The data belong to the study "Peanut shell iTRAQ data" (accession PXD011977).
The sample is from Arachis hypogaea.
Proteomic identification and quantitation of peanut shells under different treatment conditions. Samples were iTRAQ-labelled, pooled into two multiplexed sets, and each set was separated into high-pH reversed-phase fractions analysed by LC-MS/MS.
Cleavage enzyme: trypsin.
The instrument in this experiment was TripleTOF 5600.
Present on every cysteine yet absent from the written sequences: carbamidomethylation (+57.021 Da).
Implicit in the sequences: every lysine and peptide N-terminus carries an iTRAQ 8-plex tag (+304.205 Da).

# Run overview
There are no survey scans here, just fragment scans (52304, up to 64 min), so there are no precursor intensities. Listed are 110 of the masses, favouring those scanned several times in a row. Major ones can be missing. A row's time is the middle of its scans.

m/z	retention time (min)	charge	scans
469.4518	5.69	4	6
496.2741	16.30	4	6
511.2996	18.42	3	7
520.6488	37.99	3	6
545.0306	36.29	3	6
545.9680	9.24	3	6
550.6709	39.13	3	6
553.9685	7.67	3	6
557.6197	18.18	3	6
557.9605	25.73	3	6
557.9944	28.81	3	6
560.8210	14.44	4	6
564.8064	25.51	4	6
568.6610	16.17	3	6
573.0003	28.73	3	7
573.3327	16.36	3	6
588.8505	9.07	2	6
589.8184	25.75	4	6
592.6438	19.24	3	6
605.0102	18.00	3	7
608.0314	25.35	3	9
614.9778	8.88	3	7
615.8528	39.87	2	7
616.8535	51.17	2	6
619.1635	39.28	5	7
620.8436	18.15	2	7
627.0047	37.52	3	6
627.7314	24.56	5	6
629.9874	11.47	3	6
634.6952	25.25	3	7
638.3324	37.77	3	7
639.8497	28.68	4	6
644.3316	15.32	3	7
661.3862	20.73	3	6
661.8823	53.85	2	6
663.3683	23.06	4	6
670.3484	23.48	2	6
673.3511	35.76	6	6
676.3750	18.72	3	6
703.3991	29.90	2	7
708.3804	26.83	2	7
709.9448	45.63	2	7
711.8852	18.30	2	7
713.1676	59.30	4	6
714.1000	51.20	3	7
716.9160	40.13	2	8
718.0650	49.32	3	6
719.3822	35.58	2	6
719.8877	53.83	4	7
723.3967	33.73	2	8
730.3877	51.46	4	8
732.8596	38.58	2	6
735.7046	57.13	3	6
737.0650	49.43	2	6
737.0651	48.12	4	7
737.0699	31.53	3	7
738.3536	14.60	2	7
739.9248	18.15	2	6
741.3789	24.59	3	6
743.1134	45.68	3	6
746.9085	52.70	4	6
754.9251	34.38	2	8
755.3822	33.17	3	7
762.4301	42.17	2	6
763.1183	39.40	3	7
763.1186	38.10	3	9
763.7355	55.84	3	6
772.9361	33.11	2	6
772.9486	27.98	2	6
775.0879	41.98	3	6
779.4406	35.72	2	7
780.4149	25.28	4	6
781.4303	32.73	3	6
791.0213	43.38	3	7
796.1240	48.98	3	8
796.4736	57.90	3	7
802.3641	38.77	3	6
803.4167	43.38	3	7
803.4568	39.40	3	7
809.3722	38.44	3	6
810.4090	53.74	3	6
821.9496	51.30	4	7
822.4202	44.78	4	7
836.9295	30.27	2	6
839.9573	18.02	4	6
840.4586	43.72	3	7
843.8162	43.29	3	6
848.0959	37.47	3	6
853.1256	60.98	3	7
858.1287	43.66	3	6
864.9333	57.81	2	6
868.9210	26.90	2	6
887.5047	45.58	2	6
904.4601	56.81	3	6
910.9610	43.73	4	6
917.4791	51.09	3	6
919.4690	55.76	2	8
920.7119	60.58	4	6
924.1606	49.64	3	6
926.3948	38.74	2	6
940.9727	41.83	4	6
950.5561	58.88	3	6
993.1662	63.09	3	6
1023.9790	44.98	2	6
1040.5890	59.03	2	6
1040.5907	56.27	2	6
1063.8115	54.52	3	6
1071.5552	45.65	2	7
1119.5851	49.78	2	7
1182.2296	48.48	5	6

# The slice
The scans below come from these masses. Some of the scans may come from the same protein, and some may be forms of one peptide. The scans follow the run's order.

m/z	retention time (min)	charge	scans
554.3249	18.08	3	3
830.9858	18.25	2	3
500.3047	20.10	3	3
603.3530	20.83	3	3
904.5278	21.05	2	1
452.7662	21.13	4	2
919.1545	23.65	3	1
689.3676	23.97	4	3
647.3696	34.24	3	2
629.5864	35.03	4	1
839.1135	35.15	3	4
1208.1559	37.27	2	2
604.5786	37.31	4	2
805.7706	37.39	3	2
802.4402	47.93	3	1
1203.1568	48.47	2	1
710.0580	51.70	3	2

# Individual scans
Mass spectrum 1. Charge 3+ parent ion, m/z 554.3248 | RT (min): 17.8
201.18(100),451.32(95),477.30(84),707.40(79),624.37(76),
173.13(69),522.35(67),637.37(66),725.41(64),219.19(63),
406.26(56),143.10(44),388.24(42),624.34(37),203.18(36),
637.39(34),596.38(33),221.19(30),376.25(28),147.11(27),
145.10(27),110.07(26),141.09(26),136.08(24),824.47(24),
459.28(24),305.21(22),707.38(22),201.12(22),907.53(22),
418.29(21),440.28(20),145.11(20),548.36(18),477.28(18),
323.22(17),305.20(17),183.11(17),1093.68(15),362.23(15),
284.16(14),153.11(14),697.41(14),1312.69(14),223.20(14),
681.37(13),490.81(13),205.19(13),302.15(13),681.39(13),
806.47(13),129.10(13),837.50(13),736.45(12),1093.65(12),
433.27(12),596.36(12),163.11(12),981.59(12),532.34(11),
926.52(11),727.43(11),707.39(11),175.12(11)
Peak annotations: 451.32: y1 +K, 522.35: y2 +A, 637.37: y3 +D, 736.45: y4 +V, 837.50: y5 +T, 406.26: b1 +T, 477.30: b2 +A, 624.37: b3 +F, 725.41: b4 +T, 824.47: b5 +V, 459.28: b2-H2O, 707.40: b4-H2O, 806.47: b5-H2O, 907.53: b6-H2O, 596.36: a3, 697.41: a4
Peptide matches:
- TAFTVTVDAK - 0.99

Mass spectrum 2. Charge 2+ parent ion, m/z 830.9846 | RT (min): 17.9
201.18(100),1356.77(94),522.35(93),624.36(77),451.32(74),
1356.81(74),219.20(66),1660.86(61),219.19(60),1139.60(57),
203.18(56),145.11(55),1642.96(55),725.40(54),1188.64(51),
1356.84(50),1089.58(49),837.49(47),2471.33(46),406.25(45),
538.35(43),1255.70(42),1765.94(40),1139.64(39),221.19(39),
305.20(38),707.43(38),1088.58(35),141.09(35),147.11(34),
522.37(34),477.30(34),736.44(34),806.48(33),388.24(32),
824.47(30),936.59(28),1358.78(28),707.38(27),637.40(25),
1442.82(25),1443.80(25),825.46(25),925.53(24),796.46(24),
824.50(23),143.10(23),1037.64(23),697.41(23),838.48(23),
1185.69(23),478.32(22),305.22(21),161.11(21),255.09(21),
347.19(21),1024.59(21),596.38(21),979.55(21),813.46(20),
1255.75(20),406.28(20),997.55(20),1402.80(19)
The same neutral mass as scan 1, at another charge and at about the same time. The peaks in common include that scan's b2, b3, b4, b5, y1, y2, y4 and y5.
Peak annotations: 451.32: y1 +K, 522.35: y2 +A, 736.44: y4 +VD, 837.49: y5 +T, 1255.70: y9, 477.30: b2 +TA, 624.36: b3 +F, 725.40: b4 +T, 824.47: b5 +V, 925.53: b6 +T, 1024.59: b7 +V, 1139.64: b8 +D, 806.48: b5-H2O, 596.38: a3, 697.41: a4
Peptide matches:
- TAFTVTVDAK - 0.99

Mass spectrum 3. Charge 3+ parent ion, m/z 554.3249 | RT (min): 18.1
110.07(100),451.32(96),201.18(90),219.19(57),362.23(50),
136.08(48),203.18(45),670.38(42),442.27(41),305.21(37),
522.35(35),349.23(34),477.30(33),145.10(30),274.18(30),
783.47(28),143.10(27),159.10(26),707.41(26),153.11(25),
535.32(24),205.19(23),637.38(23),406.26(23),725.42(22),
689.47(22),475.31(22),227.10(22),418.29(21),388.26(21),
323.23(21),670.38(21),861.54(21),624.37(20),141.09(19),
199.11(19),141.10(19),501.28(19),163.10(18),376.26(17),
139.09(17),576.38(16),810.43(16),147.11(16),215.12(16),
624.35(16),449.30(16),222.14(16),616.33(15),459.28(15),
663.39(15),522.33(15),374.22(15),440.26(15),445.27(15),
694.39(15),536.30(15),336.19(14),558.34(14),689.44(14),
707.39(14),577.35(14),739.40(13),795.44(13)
Same precursor as scan 1 and at about the same time. Shared peaks include scan 1's b1, b2, y1, y2 and y3.
Peak annotations: 451.32: y1 +K, 522.35: y2 +A, 637.38: y3 +D, 406.26: b1 +T, 477.30: b2 +A, 449.30: a2
Peptide matches:
- TAFTVTVDAK - 0.99

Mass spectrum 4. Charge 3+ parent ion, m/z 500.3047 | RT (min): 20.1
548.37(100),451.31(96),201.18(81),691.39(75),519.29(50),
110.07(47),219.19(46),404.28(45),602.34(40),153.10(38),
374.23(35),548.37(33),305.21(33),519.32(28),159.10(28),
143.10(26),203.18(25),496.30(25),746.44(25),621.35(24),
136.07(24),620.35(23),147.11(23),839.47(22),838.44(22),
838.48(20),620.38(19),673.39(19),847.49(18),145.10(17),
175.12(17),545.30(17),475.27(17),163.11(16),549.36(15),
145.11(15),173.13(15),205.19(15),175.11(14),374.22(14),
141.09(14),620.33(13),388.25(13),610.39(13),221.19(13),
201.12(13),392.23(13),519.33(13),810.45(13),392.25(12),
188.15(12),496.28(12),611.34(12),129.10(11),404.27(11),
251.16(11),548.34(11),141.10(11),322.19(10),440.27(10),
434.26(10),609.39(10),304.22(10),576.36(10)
Peak annotations: 451.31: y1 +K, 548.37: y2 +P, 404.28: b1 +V, 519.32: b2 +D, 620.35: b3 +T, 691.39: b4 +A, 838.48: b5 +F, 602.34: b3-H2O, 673.39: b4-H2O, 305.21: cleaved tag
Peptide matches:
- VDTAFIPK - 0.99

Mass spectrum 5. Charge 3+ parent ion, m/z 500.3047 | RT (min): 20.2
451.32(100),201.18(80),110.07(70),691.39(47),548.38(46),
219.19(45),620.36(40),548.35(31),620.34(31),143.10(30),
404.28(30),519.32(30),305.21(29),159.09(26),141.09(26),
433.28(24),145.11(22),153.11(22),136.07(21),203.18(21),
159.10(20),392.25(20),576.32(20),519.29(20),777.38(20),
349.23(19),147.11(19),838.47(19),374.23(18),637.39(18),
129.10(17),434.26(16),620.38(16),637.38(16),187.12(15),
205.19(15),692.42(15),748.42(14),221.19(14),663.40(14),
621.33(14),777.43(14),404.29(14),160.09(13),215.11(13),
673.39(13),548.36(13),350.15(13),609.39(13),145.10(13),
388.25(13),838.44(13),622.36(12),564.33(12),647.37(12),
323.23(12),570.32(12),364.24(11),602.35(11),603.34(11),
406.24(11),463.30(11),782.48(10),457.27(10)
Same precursor as scan 4 and at about the same time. The peaks in common include scan 4's b1, b2, b3, b4, b5, y1 and y2.
Peak annotations: 451.32: y1 +K, 548.38: y2 +P, 404.28: b1 +V, 519.32: b2 +D, 620.36: b3 +T, 691.39: b4 +A, 838.47: b5 +F, 602.35: b3-H2O, 673.39: b4-H2O, 663.40: a4
Peptide matches:
- VDTAFIPK - 0.99

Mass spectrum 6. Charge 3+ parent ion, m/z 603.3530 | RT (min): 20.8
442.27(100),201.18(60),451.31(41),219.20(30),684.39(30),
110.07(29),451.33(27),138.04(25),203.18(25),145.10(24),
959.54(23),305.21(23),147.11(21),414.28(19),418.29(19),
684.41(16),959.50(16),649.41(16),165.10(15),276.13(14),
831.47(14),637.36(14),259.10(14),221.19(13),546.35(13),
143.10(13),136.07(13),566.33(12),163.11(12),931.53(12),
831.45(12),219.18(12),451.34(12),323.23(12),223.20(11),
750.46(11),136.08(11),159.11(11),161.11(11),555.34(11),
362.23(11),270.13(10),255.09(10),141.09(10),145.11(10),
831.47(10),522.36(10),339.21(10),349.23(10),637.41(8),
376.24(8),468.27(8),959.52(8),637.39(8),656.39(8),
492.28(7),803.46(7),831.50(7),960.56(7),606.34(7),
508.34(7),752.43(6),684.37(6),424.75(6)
Peak annotations: 451.33: y1 +K, 566.33: y2 +D, 637.39: y3 +A, 750.46: y4 +L, 442.27: b1 +H, 555.34: b2 +I, 684.39: b3 +E, 831.47: b4 +F, 959.52: b5 +Q, 960.56: y6-NH3, 414.28: a1, 931.53: a5, 110.07: imm(H)
Peptide matches:
- HIEFQVLADK - 0.99

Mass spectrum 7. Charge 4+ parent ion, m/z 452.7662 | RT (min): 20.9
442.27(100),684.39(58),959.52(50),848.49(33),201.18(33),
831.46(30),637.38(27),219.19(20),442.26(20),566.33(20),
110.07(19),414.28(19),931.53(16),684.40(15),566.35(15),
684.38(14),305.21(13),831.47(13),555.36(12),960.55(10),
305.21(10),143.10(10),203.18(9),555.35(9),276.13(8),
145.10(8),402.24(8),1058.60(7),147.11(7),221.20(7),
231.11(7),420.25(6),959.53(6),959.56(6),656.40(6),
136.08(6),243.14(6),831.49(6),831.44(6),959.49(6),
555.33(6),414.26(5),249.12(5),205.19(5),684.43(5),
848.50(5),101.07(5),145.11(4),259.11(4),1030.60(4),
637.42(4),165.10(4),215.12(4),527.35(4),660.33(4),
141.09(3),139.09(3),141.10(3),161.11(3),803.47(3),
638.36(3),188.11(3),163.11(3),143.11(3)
The same neutral mass as scan 6, at another charge and at about the same time. Recurring here: scan 6's b1, b3, b4, b5 and y3.
Peak annotations: 566.35: y2 +DK, 637.38: y3 +A, 442.27: b1 +H, 555.36: b2 +I, 684.40: b3 +E, 831.46: b4 +F, 959.52: b5 +Q, 1058.60: b6 +V, 414.28: a1, 656.40: a3, 931.53: a5, 1030.60: a6, 243.14: int. IE, 276.13: int. FQ, 101.07: imm(Q), 110.07: imm(H), 305.21: cleaved tag
Peptide matches:
- HIEFQVLADK - 0.99

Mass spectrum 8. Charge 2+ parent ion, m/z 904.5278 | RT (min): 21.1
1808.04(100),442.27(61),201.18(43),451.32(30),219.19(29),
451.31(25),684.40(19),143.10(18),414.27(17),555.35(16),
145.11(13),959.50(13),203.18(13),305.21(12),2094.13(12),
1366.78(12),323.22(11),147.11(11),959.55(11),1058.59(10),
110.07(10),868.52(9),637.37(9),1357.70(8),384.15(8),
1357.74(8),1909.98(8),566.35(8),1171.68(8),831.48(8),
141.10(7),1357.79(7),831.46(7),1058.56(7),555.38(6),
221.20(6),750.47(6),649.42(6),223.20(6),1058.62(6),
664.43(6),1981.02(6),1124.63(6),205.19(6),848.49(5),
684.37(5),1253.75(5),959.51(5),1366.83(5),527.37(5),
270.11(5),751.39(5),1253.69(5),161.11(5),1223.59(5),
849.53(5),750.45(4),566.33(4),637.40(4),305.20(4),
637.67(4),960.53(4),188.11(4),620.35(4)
Same neutral mass as scan 6, at another charge and at about the same time. The peaks in common include that scan's b1, b2, b3, b4, b5, y1 and y4.
Peak annotations: 451.32: y1 +K, 566.35: y2 +D, 637.37: y3 +A, 750.47: y4 +L, 849.53: y5 +V, 1253.69: y8 +EFQ, 1366.78: y9 +I, 442.27: b1 +H, 555.35: b2 +I, 684.40: b3 +E, 831.46: b4 +F, 959.51: b5 +Q, 1058.59: b6 +V, 1171.68: b7 +L, 1357.74: b9 +AD, 620.35: y3-NH3, 414.27: a1, 527.37: a2, 1808.04: precursor, 110.07: imm(H), 305.21: cleaved tag
Peptide matches:
- HIEFQVLADK - 0.99

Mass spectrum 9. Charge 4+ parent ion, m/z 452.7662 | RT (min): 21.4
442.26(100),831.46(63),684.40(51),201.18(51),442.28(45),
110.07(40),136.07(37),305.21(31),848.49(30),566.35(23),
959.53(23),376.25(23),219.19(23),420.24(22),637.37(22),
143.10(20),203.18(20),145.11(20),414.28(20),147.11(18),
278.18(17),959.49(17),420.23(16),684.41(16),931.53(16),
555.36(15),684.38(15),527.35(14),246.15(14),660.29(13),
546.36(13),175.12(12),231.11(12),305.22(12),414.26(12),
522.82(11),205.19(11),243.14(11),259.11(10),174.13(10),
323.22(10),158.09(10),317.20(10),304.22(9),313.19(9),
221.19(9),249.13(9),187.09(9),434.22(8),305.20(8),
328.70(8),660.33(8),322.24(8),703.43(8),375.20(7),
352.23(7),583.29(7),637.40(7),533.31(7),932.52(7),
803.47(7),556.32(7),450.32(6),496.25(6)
Same precursor as scan 7. Shared peaks include that scan's b2, b3, b4, b5 and y2.
Peak annotations: 566.35: y2 +DK, 555.36: b2 +HI, 278.18: b2++, 684.40: b3 +E, 831.46: b4 +F, 959.53: b5 +Q, 414.28: a1, 527.35: a2, 931.53: a5, 110.07: imm(H)
Peptide matches:
- HIEFQVLADK - 0.95

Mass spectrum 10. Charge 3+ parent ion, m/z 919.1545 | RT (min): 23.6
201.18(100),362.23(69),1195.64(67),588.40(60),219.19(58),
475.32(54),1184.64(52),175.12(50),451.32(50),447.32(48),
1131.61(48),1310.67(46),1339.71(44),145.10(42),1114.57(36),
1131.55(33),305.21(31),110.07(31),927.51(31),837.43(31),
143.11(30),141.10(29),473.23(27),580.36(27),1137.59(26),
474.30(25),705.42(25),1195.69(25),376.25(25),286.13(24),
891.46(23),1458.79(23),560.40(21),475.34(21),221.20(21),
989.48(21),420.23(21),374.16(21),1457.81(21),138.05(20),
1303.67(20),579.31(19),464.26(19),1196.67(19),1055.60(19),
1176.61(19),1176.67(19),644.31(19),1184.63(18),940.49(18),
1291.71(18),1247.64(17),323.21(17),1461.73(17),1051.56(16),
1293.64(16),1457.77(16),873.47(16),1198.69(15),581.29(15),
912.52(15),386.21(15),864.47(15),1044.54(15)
Peak annotations: 175.12: y1 +R, 1310.67: y9, 362.23: b1 +G, 475.32: b2 +L, 588.40: b3 +L, 927.51: b6 +HSD, 464.26: b6++, 1184.63: b8 +QE, 1293.64: y9-NH3, 1131.55: y17-H2O++, 447.32: a2, 560.40: a3, 110.07: imm(H)
Peptide matches:
- GLLHSDQELFKGNNSESDR via the M+1 peak - 0.65

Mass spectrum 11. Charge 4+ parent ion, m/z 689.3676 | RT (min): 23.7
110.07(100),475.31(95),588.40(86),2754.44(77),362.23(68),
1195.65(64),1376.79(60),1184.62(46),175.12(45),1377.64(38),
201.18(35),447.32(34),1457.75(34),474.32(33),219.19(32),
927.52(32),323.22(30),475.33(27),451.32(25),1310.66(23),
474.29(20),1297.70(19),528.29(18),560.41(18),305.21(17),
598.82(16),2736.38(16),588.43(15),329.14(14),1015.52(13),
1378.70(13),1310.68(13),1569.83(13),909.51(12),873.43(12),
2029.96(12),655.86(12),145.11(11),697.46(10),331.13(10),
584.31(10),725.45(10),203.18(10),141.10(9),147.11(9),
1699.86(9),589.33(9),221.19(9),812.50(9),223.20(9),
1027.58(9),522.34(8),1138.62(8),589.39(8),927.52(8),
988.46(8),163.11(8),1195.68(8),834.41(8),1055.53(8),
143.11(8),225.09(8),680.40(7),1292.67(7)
Peak annotations: 175.12: y1 +R, 1310.66: y9, 1457.75: y10 +F, 1699.86: y12 +EL, 2029.96: y15 +SDQ, 362.23: b1 +G, 475.31: b2 +L, 588.40: b3 +L, 725.45: b4 +H, 812.50: b5 +S, 927.52: b6 +D, 528.29: b7++ +Q, 1184.62: b8 +E, 1297.70: b9 +L, 1292.67: y9-H2O, 909.51: b6-H2O, 584.31: b8-NH3++, 447.32: a2, 560.41: a3, 697.46: a4, 110.07: imm(H), 305.21: cleaved tag
Peptide matches:
- GLLHSDQELFKGNNSESDR - 0.90

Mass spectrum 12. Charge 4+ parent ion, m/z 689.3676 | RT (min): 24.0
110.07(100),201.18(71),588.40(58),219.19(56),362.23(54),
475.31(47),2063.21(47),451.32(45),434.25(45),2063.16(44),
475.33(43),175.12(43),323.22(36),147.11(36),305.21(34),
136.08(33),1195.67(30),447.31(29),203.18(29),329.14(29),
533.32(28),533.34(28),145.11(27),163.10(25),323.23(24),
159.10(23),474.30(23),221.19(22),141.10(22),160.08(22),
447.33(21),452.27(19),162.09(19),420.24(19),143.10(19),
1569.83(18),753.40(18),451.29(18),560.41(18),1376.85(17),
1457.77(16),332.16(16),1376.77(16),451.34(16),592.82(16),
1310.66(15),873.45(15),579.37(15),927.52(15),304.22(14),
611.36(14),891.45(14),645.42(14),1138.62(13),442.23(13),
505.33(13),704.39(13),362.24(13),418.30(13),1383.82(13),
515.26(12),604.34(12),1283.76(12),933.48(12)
Same precursor as scan 11 and at about the same time. Recurring here: that scan's b1, b3, b6, y1 and y9.
Peak annotations: 175.12: y1 +R, 1310.66: y9, 362.23: b1 +G, 475.33: b2 +L, 588.40: b3 +L, 927.52: b6 +HSD, 592.82: b8++ +QE, 447.33: a2, 560.41: a3, 110.07: imm(H)
Peptide matches:
- GLLHSDQELFKGNNSESDR - 0.90

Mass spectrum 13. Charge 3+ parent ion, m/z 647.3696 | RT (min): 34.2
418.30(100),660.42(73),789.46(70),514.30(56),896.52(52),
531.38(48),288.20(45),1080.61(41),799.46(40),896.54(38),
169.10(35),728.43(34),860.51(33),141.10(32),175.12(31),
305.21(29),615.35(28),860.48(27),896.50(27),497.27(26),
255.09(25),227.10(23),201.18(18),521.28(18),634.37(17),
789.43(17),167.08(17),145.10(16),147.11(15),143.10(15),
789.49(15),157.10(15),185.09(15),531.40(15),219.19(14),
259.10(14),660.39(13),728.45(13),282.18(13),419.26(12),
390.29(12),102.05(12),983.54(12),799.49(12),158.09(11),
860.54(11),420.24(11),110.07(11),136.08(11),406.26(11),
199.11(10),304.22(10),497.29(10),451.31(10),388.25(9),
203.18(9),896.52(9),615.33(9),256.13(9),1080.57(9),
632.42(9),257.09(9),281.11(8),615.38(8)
Peak annotations: 175.12: y1 +R, 288.20: y2 +L, 514.30: y4 +PE, 615.35: y5 +T, 728.43: y6 +L, 799.46: y7 +A, 896.52: y8 +P, 983.54: y9 +S, 1080.61: y10 +P, 418.30: b1 +L, 531.38: b2 +L, 660.42: b3 +E, 789.46: b4 +E, 860.51: b5 +A, 158.09: y1-NH3, 497.27: y4-NH3, 390.29: a1, 632.42: a3, 141.10: int. AP-CO, 157.10: int. PS-CO, 167.08: int. PS-H2O, 169.10: int. AP, 185.09: int. PS, 199.11: int. TP, 227.10: int. PE, 256.13: int. APS, 282.18: int. PAL, 102.05: imm(E), 305.21: cleaved tag
Peptide matches:
- LLEEAPSPALTPELR - 0.99

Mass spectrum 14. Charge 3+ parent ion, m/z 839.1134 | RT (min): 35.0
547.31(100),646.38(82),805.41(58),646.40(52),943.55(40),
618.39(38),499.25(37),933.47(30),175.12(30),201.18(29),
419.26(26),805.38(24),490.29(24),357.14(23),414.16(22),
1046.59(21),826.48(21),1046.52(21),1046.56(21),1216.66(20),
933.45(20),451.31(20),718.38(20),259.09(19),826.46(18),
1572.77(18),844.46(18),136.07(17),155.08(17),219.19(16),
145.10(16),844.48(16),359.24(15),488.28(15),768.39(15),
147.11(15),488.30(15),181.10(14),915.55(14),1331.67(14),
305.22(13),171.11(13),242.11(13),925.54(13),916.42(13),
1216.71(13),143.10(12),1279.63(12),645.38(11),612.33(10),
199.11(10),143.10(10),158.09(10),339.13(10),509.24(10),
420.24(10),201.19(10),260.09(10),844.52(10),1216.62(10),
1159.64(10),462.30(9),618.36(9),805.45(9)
Peak annotations: 175.12: y1 +R, 359.24: y3 +AI, 488.28: y4 +E, 718.38: y6 +TE, 805.41: y7 +S, 933.47: y8 +Q, 1046.56: y9 +L, 1159.64: y10 +L, 1216.66: y11 +G, 1331.67: y12 +D, 1572.77: y15 +PGS, 419.26: b1 +N, 490.29: b2 +A, 547.31: b3 +G, 646.38: b4 +V, 844.48: b6 +PT, 943.55: b7 +V, 158.09: y1-NH3, 826.48: b6-H2O, 925.54: b7-H2O, 462.30: a2, 618.39: a4, 155.08: int. PG, 171.11: int. GL, 181.10: int. PT-H2O, 199.11: int. PT, 242.11: int. PGS, 259.09: int. EE, 260.09: int. GSD, 357.14: int. PGSD, 305.22: cleaved tag
Peptide matches:
- NAGVPTVPGSDGLLQSTEEAIR - 0.99

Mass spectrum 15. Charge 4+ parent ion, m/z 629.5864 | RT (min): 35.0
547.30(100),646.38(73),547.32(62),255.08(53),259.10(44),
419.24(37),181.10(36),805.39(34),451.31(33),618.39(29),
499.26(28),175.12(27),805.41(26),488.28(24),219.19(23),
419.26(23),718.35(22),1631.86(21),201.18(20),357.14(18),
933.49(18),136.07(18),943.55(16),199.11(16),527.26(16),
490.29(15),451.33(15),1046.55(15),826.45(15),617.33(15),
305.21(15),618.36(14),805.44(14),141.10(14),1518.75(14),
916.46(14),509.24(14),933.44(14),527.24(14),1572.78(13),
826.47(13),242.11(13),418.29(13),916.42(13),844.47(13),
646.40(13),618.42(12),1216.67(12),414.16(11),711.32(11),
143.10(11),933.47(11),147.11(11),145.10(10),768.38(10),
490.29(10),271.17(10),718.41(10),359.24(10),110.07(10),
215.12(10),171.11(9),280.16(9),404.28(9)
Same neutral mass as scan 14, at another charge and at about the same time. Shared peaks include that scan's y1, y3, y4, y7, y8, y9, y11 and y15.
Peak annotations: 175.12: y1 +R, 359.24: y3 +AI, 488.28: y4 +E, 617.33: y5 +E, 805.41: y7 +ST, 933.47: y8 +Q, 1046.55: y9 +L, 1216.67: y11 +GL, 1572.78: y15, 419.26: b1 +N, 490.29: b2 +A, 547.32: b3 +G, 646.38: b4 +V, 844.47: b6 +PT, 943.55: b7 +V, 271.17: y2-NH3, 826.47: b6-H2O, 618.39: a4, 242.11: int. PGS, 357.14: int. PGSD, 414.16: int. PGSDG
Peptide matches:
- NAGVPTVPGSDGLLQSTEEAIR - 0.99

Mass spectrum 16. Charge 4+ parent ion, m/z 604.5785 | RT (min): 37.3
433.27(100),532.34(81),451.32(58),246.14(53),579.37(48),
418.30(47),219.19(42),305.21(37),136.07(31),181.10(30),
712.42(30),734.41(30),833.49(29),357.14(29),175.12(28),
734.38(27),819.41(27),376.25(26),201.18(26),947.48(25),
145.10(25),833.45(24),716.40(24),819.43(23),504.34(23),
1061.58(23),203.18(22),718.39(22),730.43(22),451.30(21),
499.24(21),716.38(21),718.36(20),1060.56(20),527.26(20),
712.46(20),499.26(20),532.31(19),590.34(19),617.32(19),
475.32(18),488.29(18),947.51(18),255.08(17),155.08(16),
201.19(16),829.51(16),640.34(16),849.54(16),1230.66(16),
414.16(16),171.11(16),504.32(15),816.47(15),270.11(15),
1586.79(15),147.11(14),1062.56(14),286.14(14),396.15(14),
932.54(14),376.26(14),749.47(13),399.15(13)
Peak annotations: 175.12: y1 +R, 488.29: y4 +EAI, 617.32: y5 +E, 718.36: y6 +T, 819.43: y7 +T, 947.48: y8 +Q, 1060.56: y9 +L, 1230.66: y11 +GL, 1586.79: y15, 376.25: b1 +A, 433.27: b2 +G, 532.34: b3 +V, 730.43: b5 +PT, 829.51: b6 +V, 712.42: b5-H2O, 504.34: a3, 357.14: int. PGSD, 414.16: int. PGSDG
Peptide matches:
- AGVPTVPGSDGLLQTTEEAIR - 0.99

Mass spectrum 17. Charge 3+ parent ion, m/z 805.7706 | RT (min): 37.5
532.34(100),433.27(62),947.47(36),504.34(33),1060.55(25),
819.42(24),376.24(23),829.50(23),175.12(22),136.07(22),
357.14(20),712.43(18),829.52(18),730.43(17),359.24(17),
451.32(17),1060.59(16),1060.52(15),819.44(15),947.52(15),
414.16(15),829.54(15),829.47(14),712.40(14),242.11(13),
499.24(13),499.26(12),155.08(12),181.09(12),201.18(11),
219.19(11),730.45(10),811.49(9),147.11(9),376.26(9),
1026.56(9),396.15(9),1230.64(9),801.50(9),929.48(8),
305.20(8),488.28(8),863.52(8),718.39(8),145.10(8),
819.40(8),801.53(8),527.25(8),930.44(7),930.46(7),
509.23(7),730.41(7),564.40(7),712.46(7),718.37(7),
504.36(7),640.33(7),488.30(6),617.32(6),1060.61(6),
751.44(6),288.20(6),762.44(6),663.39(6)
Same neutral mass as scan 16, at another charge and at about the same time. Shared peaks include that scan's b6, y1, y5, y6, y7, y8, y9 and y11.
Peak annotations: 175.12: y1 +R, 288.20: y2 +I, 359.24: y3 +A, 488.28: y4 +E, 617.32: y5 +E, 718.37: y6 +T, 819.42: y7 +T, 947.47: y8 +Q, 1060.55: y9 +L, 1230.64: y11 +GL, 376.24: b1 +A, 433.27: b2 +G, 532.34: b3 +V, 730.43: b5 +PT, 829.50: b6 +V, 930.44: y8-NH3, 712.43: b5-H2O, 811.49: b6-H2O, 504.34: a3, 155.08: int. PG, 242.11: int. PGS, 414.16: int. PGSDG
Peptide matches:
- AGVPTVPGSDGLLQTTEEAIR - 0.99

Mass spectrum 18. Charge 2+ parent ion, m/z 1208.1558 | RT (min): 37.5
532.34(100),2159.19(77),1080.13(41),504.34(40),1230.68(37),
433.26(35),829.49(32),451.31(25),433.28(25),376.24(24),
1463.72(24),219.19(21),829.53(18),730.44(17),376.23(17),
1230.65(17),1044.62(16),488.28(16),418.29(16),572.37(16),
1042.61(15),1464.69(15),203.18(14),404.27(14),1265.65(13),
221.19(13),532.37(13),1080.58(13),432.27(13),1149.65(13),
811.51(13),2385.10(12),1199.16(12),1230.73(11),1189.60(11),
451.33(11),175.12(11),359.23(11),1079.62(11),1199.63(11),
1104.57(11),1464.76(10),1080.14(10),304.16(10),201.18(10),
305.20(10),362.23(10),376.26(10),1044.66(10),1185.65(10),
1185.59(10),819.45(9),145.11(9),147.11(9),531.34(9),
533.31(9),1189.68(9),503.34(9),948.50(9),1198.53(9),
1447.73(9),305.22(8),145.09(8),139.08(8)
The same neutral mass as scan 17, at another charge and at about the same time. Shared peaks include that scan's b1, b2, b3, b5, y1, y3 and y4.
Peak annotations: 175.12: y1 +R, 359.23: y3 +AI, 488.28: y4 +E, 1230.68: y11, 376.24: b1 +A, 433.28: b2 +G, 532.34: b3 +V, 730.44: b5 +PT, 1185.65: b10, 811.51: b6-H2O, 504.34: a3, 1199.16: precursor-H2O++, 1199.63: precursor-NH3++
Peptide matches:
- AGVPTVPGSDGLLQTTEEAIR - 0.90

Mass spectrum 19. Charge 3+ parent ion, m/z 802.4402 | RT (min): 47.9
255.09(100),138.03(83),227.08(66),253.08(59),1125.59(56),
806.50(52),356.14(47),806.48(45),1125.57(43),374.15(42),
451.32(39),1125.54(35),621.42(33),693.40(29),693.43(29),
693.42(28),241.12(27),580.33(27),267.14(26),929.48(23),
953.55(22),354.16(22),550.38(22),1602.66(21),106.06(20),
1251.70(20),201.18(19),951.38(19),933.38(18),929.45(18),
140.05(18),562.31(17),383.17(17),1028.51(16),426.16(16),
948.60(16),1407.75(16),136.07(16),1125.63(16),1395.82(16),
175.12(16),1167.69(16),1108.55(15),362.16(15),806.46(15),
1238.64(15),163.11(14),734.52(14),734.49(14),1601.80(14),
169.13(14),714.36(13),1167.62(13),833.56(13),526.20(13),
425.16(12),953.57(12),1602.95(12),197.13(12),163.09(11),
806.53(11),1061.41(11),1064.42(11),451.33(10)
Peak annotations: 175.12: y1 +R, 714.36: y6, 929.45: y8 +NT, 1028.51: y9 +V, 1125.57: y10 +P, 1238.64: y11 +L, 580.33: b3 +TSS, 693.42: b4 +I, 806.50: b5 +I, 953.55: b6 +F, 1108.55: y10-NH3, 562.31: b3-H2O, 136.07: imm(Y)
Peptide matches:
- TSSIIFVDLPVNTGFTYAR - 0.99

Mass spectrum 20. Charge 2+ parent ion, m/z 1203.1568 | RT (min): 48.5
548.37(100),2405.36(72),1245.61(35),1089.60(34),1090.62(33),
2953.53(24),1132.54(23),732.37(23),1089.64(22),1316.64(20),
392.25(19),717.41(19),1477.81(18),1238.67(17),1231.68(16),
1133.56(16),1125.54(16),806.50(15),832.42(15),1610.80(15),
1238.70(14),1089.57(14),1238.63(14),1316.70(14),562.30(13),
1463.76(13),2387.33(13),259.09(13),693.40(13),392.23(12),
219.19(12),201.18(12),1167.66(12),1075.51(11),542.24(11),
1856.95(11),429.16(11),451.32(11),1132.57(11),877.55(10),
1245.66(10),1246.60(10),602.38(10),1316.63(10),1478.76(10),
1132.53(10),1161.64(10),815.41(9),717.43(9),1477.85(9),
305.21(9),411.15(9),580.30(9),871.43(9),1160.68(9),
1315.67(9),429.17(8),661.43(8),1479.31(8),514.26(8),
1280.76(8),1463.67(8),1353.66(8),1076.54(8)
Peak annotations: 815.41: y7, 1238.67: y11, 806.50: b5, 1167.66: b8 +FVD, 1280.76: b9 +L
Peptide matches:
- TSSIIFVDLPVNTGFTYAR - 0.90

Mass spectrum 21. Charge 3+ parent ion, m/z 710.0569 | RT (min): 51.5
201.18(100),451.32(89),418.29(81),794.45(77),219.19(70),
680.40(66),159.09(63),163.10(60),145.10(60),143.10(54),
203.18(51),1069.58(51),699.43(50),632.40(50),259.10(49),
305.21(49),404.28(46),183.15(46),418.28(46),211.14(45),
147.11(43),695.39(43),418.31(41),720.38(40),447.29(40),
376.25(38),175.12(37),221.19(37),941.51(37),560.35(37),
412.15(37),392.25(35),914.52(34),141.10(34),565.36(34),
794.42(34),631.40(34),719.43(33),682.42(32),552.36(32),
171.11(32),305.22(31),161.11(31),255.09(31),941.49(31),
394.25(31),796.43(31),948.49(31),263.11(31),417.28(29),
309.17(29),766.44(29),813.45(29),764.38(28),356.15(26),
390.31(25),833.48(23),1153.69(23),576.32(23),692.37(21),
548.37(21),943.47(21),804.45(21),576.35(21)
Peak annotations: 451.32: y1 +K, 552.36: y2 +T, 699.43: y3 +F, 418.29: b1 +L, 565.36: b2 +F, 680.40: b3 +D, 794.45: b4 +N, 941.51: b5 +F, 1069.58: b6 +Q, 682.42: y3-NH3, 390.31: a1, 766.44: a4
Peptide matches:
- LFDNFQFVNFTK - 0.99

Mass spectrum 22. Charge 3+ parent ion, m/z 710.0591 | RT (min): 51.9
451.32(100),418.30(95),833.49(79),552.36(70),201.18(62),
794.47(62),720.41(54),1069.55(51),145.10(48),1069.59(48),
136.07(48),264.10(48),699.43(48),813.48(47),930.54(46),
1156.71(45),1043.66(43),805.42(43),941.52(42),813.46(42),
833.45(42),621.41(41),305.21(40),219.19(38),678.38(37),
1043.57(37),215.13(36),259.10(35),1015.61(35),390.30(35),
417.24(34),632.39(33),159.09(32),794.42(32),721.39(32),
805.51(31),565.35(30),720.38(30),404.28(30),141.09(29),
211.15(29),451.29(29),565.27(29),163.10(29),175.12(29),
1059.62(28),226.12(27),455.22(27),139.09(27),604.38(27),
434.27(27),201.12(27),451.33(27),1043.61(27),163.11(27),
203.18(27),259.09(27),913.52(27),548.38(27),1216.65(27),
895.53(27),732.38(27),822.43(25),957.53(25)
The same precursor as scan 21 and at about the same time. The peaks in common include that scan's b1, b5, y1, y2 and y3.
Peak annotations: 451.32: y1 +K, 552.36: y2 +T, 699.43: y3 +F, 813.48: y4 +N, 1059.62: y6 +FV, 418.30: b1 +L, 941.52: b5, 1069.55: b6 +Q, 1216.65: b7 +F, 895.53: y5-NH3, 390.30: a1
Peptide matches:
- LFDNFQFVNFTK - 0.99

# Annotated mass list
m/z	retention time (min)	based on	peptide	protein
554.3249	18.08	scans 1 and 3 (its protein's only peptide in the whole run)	TAFTVTVDAK	GTP cyclohydrolase II (A0A444ZB79) (rests on one peptide)
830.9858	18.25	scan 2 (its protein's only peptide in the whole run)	TAFTVTVDAK	GTP cyclohydrolase II (A0A444ZB79) (rests on one peptide)
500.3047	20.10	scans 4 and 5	VDTAFIPK	biotin carboxylase (A0A445DVB4)
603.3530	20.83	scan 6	HIEFQVLADK	biotin carboxylase (A0A445DVB4)
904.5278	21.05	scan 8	HIEFQVLADK	biotin carboxylase (A0A445DVB4)
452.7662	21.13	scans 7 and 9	HIEFQVLADK	biotin carboxylase (A0A445DVB4)
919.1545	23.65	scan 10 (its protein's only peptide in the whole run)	GLLHSDQELFKGNNSESDR via the M+1 peak (uncertain)	Peroxidase (A0A445AMG0), if the peptide is right (rests on one peptide)
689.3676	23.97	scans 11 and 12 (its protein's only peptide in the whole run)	GLLHSDQELFKGNNSESDR	Peroxidase (A0A445AMG0) (rests on one peptide)
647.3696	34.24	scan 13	LLEEAPSPALTPELR	biotin carboxylase (A0A445DVB4)
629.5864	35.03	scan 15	NAGVPTVPGSDGLLQSTEEAIR	biotin carboxylase (A0A445DVB4)
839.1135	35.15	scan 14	NAGVPTVPGSDGLLQSTEEAIR	biotin carboxylase (A0A445DVB4)
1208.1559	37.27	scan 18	AGVPTVPGSDGLLQTTEEAIR	a variant or close relative of biotin carboxylase (A0A445DVB4)
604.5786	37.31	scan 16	AGVPTVPGSDGLLQTTEEAIR	a variant or close relative of biotin carboxylase (A0A445DVB4)
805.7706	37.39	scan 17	AGVPTVPGSDGLLQTTEEAIR	a variant or close relative of biotin carboxylase (A0A445DVB4)
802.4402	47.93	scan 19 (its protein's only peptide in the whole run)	TSSIIFVDLPVNTGFTYAR	Serine carboxypeptidase-like (A0A445EK26) (rests on one peptide)
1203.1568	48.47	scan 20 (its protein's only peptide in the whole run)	TSSIIFVDLPVNTGFTYAR	Serine carboxypeptidase-like (A0A445EK26) (rests on one peptide)
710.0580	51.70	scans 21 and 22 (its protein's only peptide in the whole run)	LFDNFQFVNFTK	RING-type domain-containing protein (A0A445DSS2) (rests on one peptide)

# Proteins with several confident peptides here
- Scans 4, 5, 6, 7, 8, 9, 13, 14, 15, 16, 17 and 18: 5 peptides of biotin carboxylase (Ahy_A03g013369, A0A445DVB4) or of its close relatives.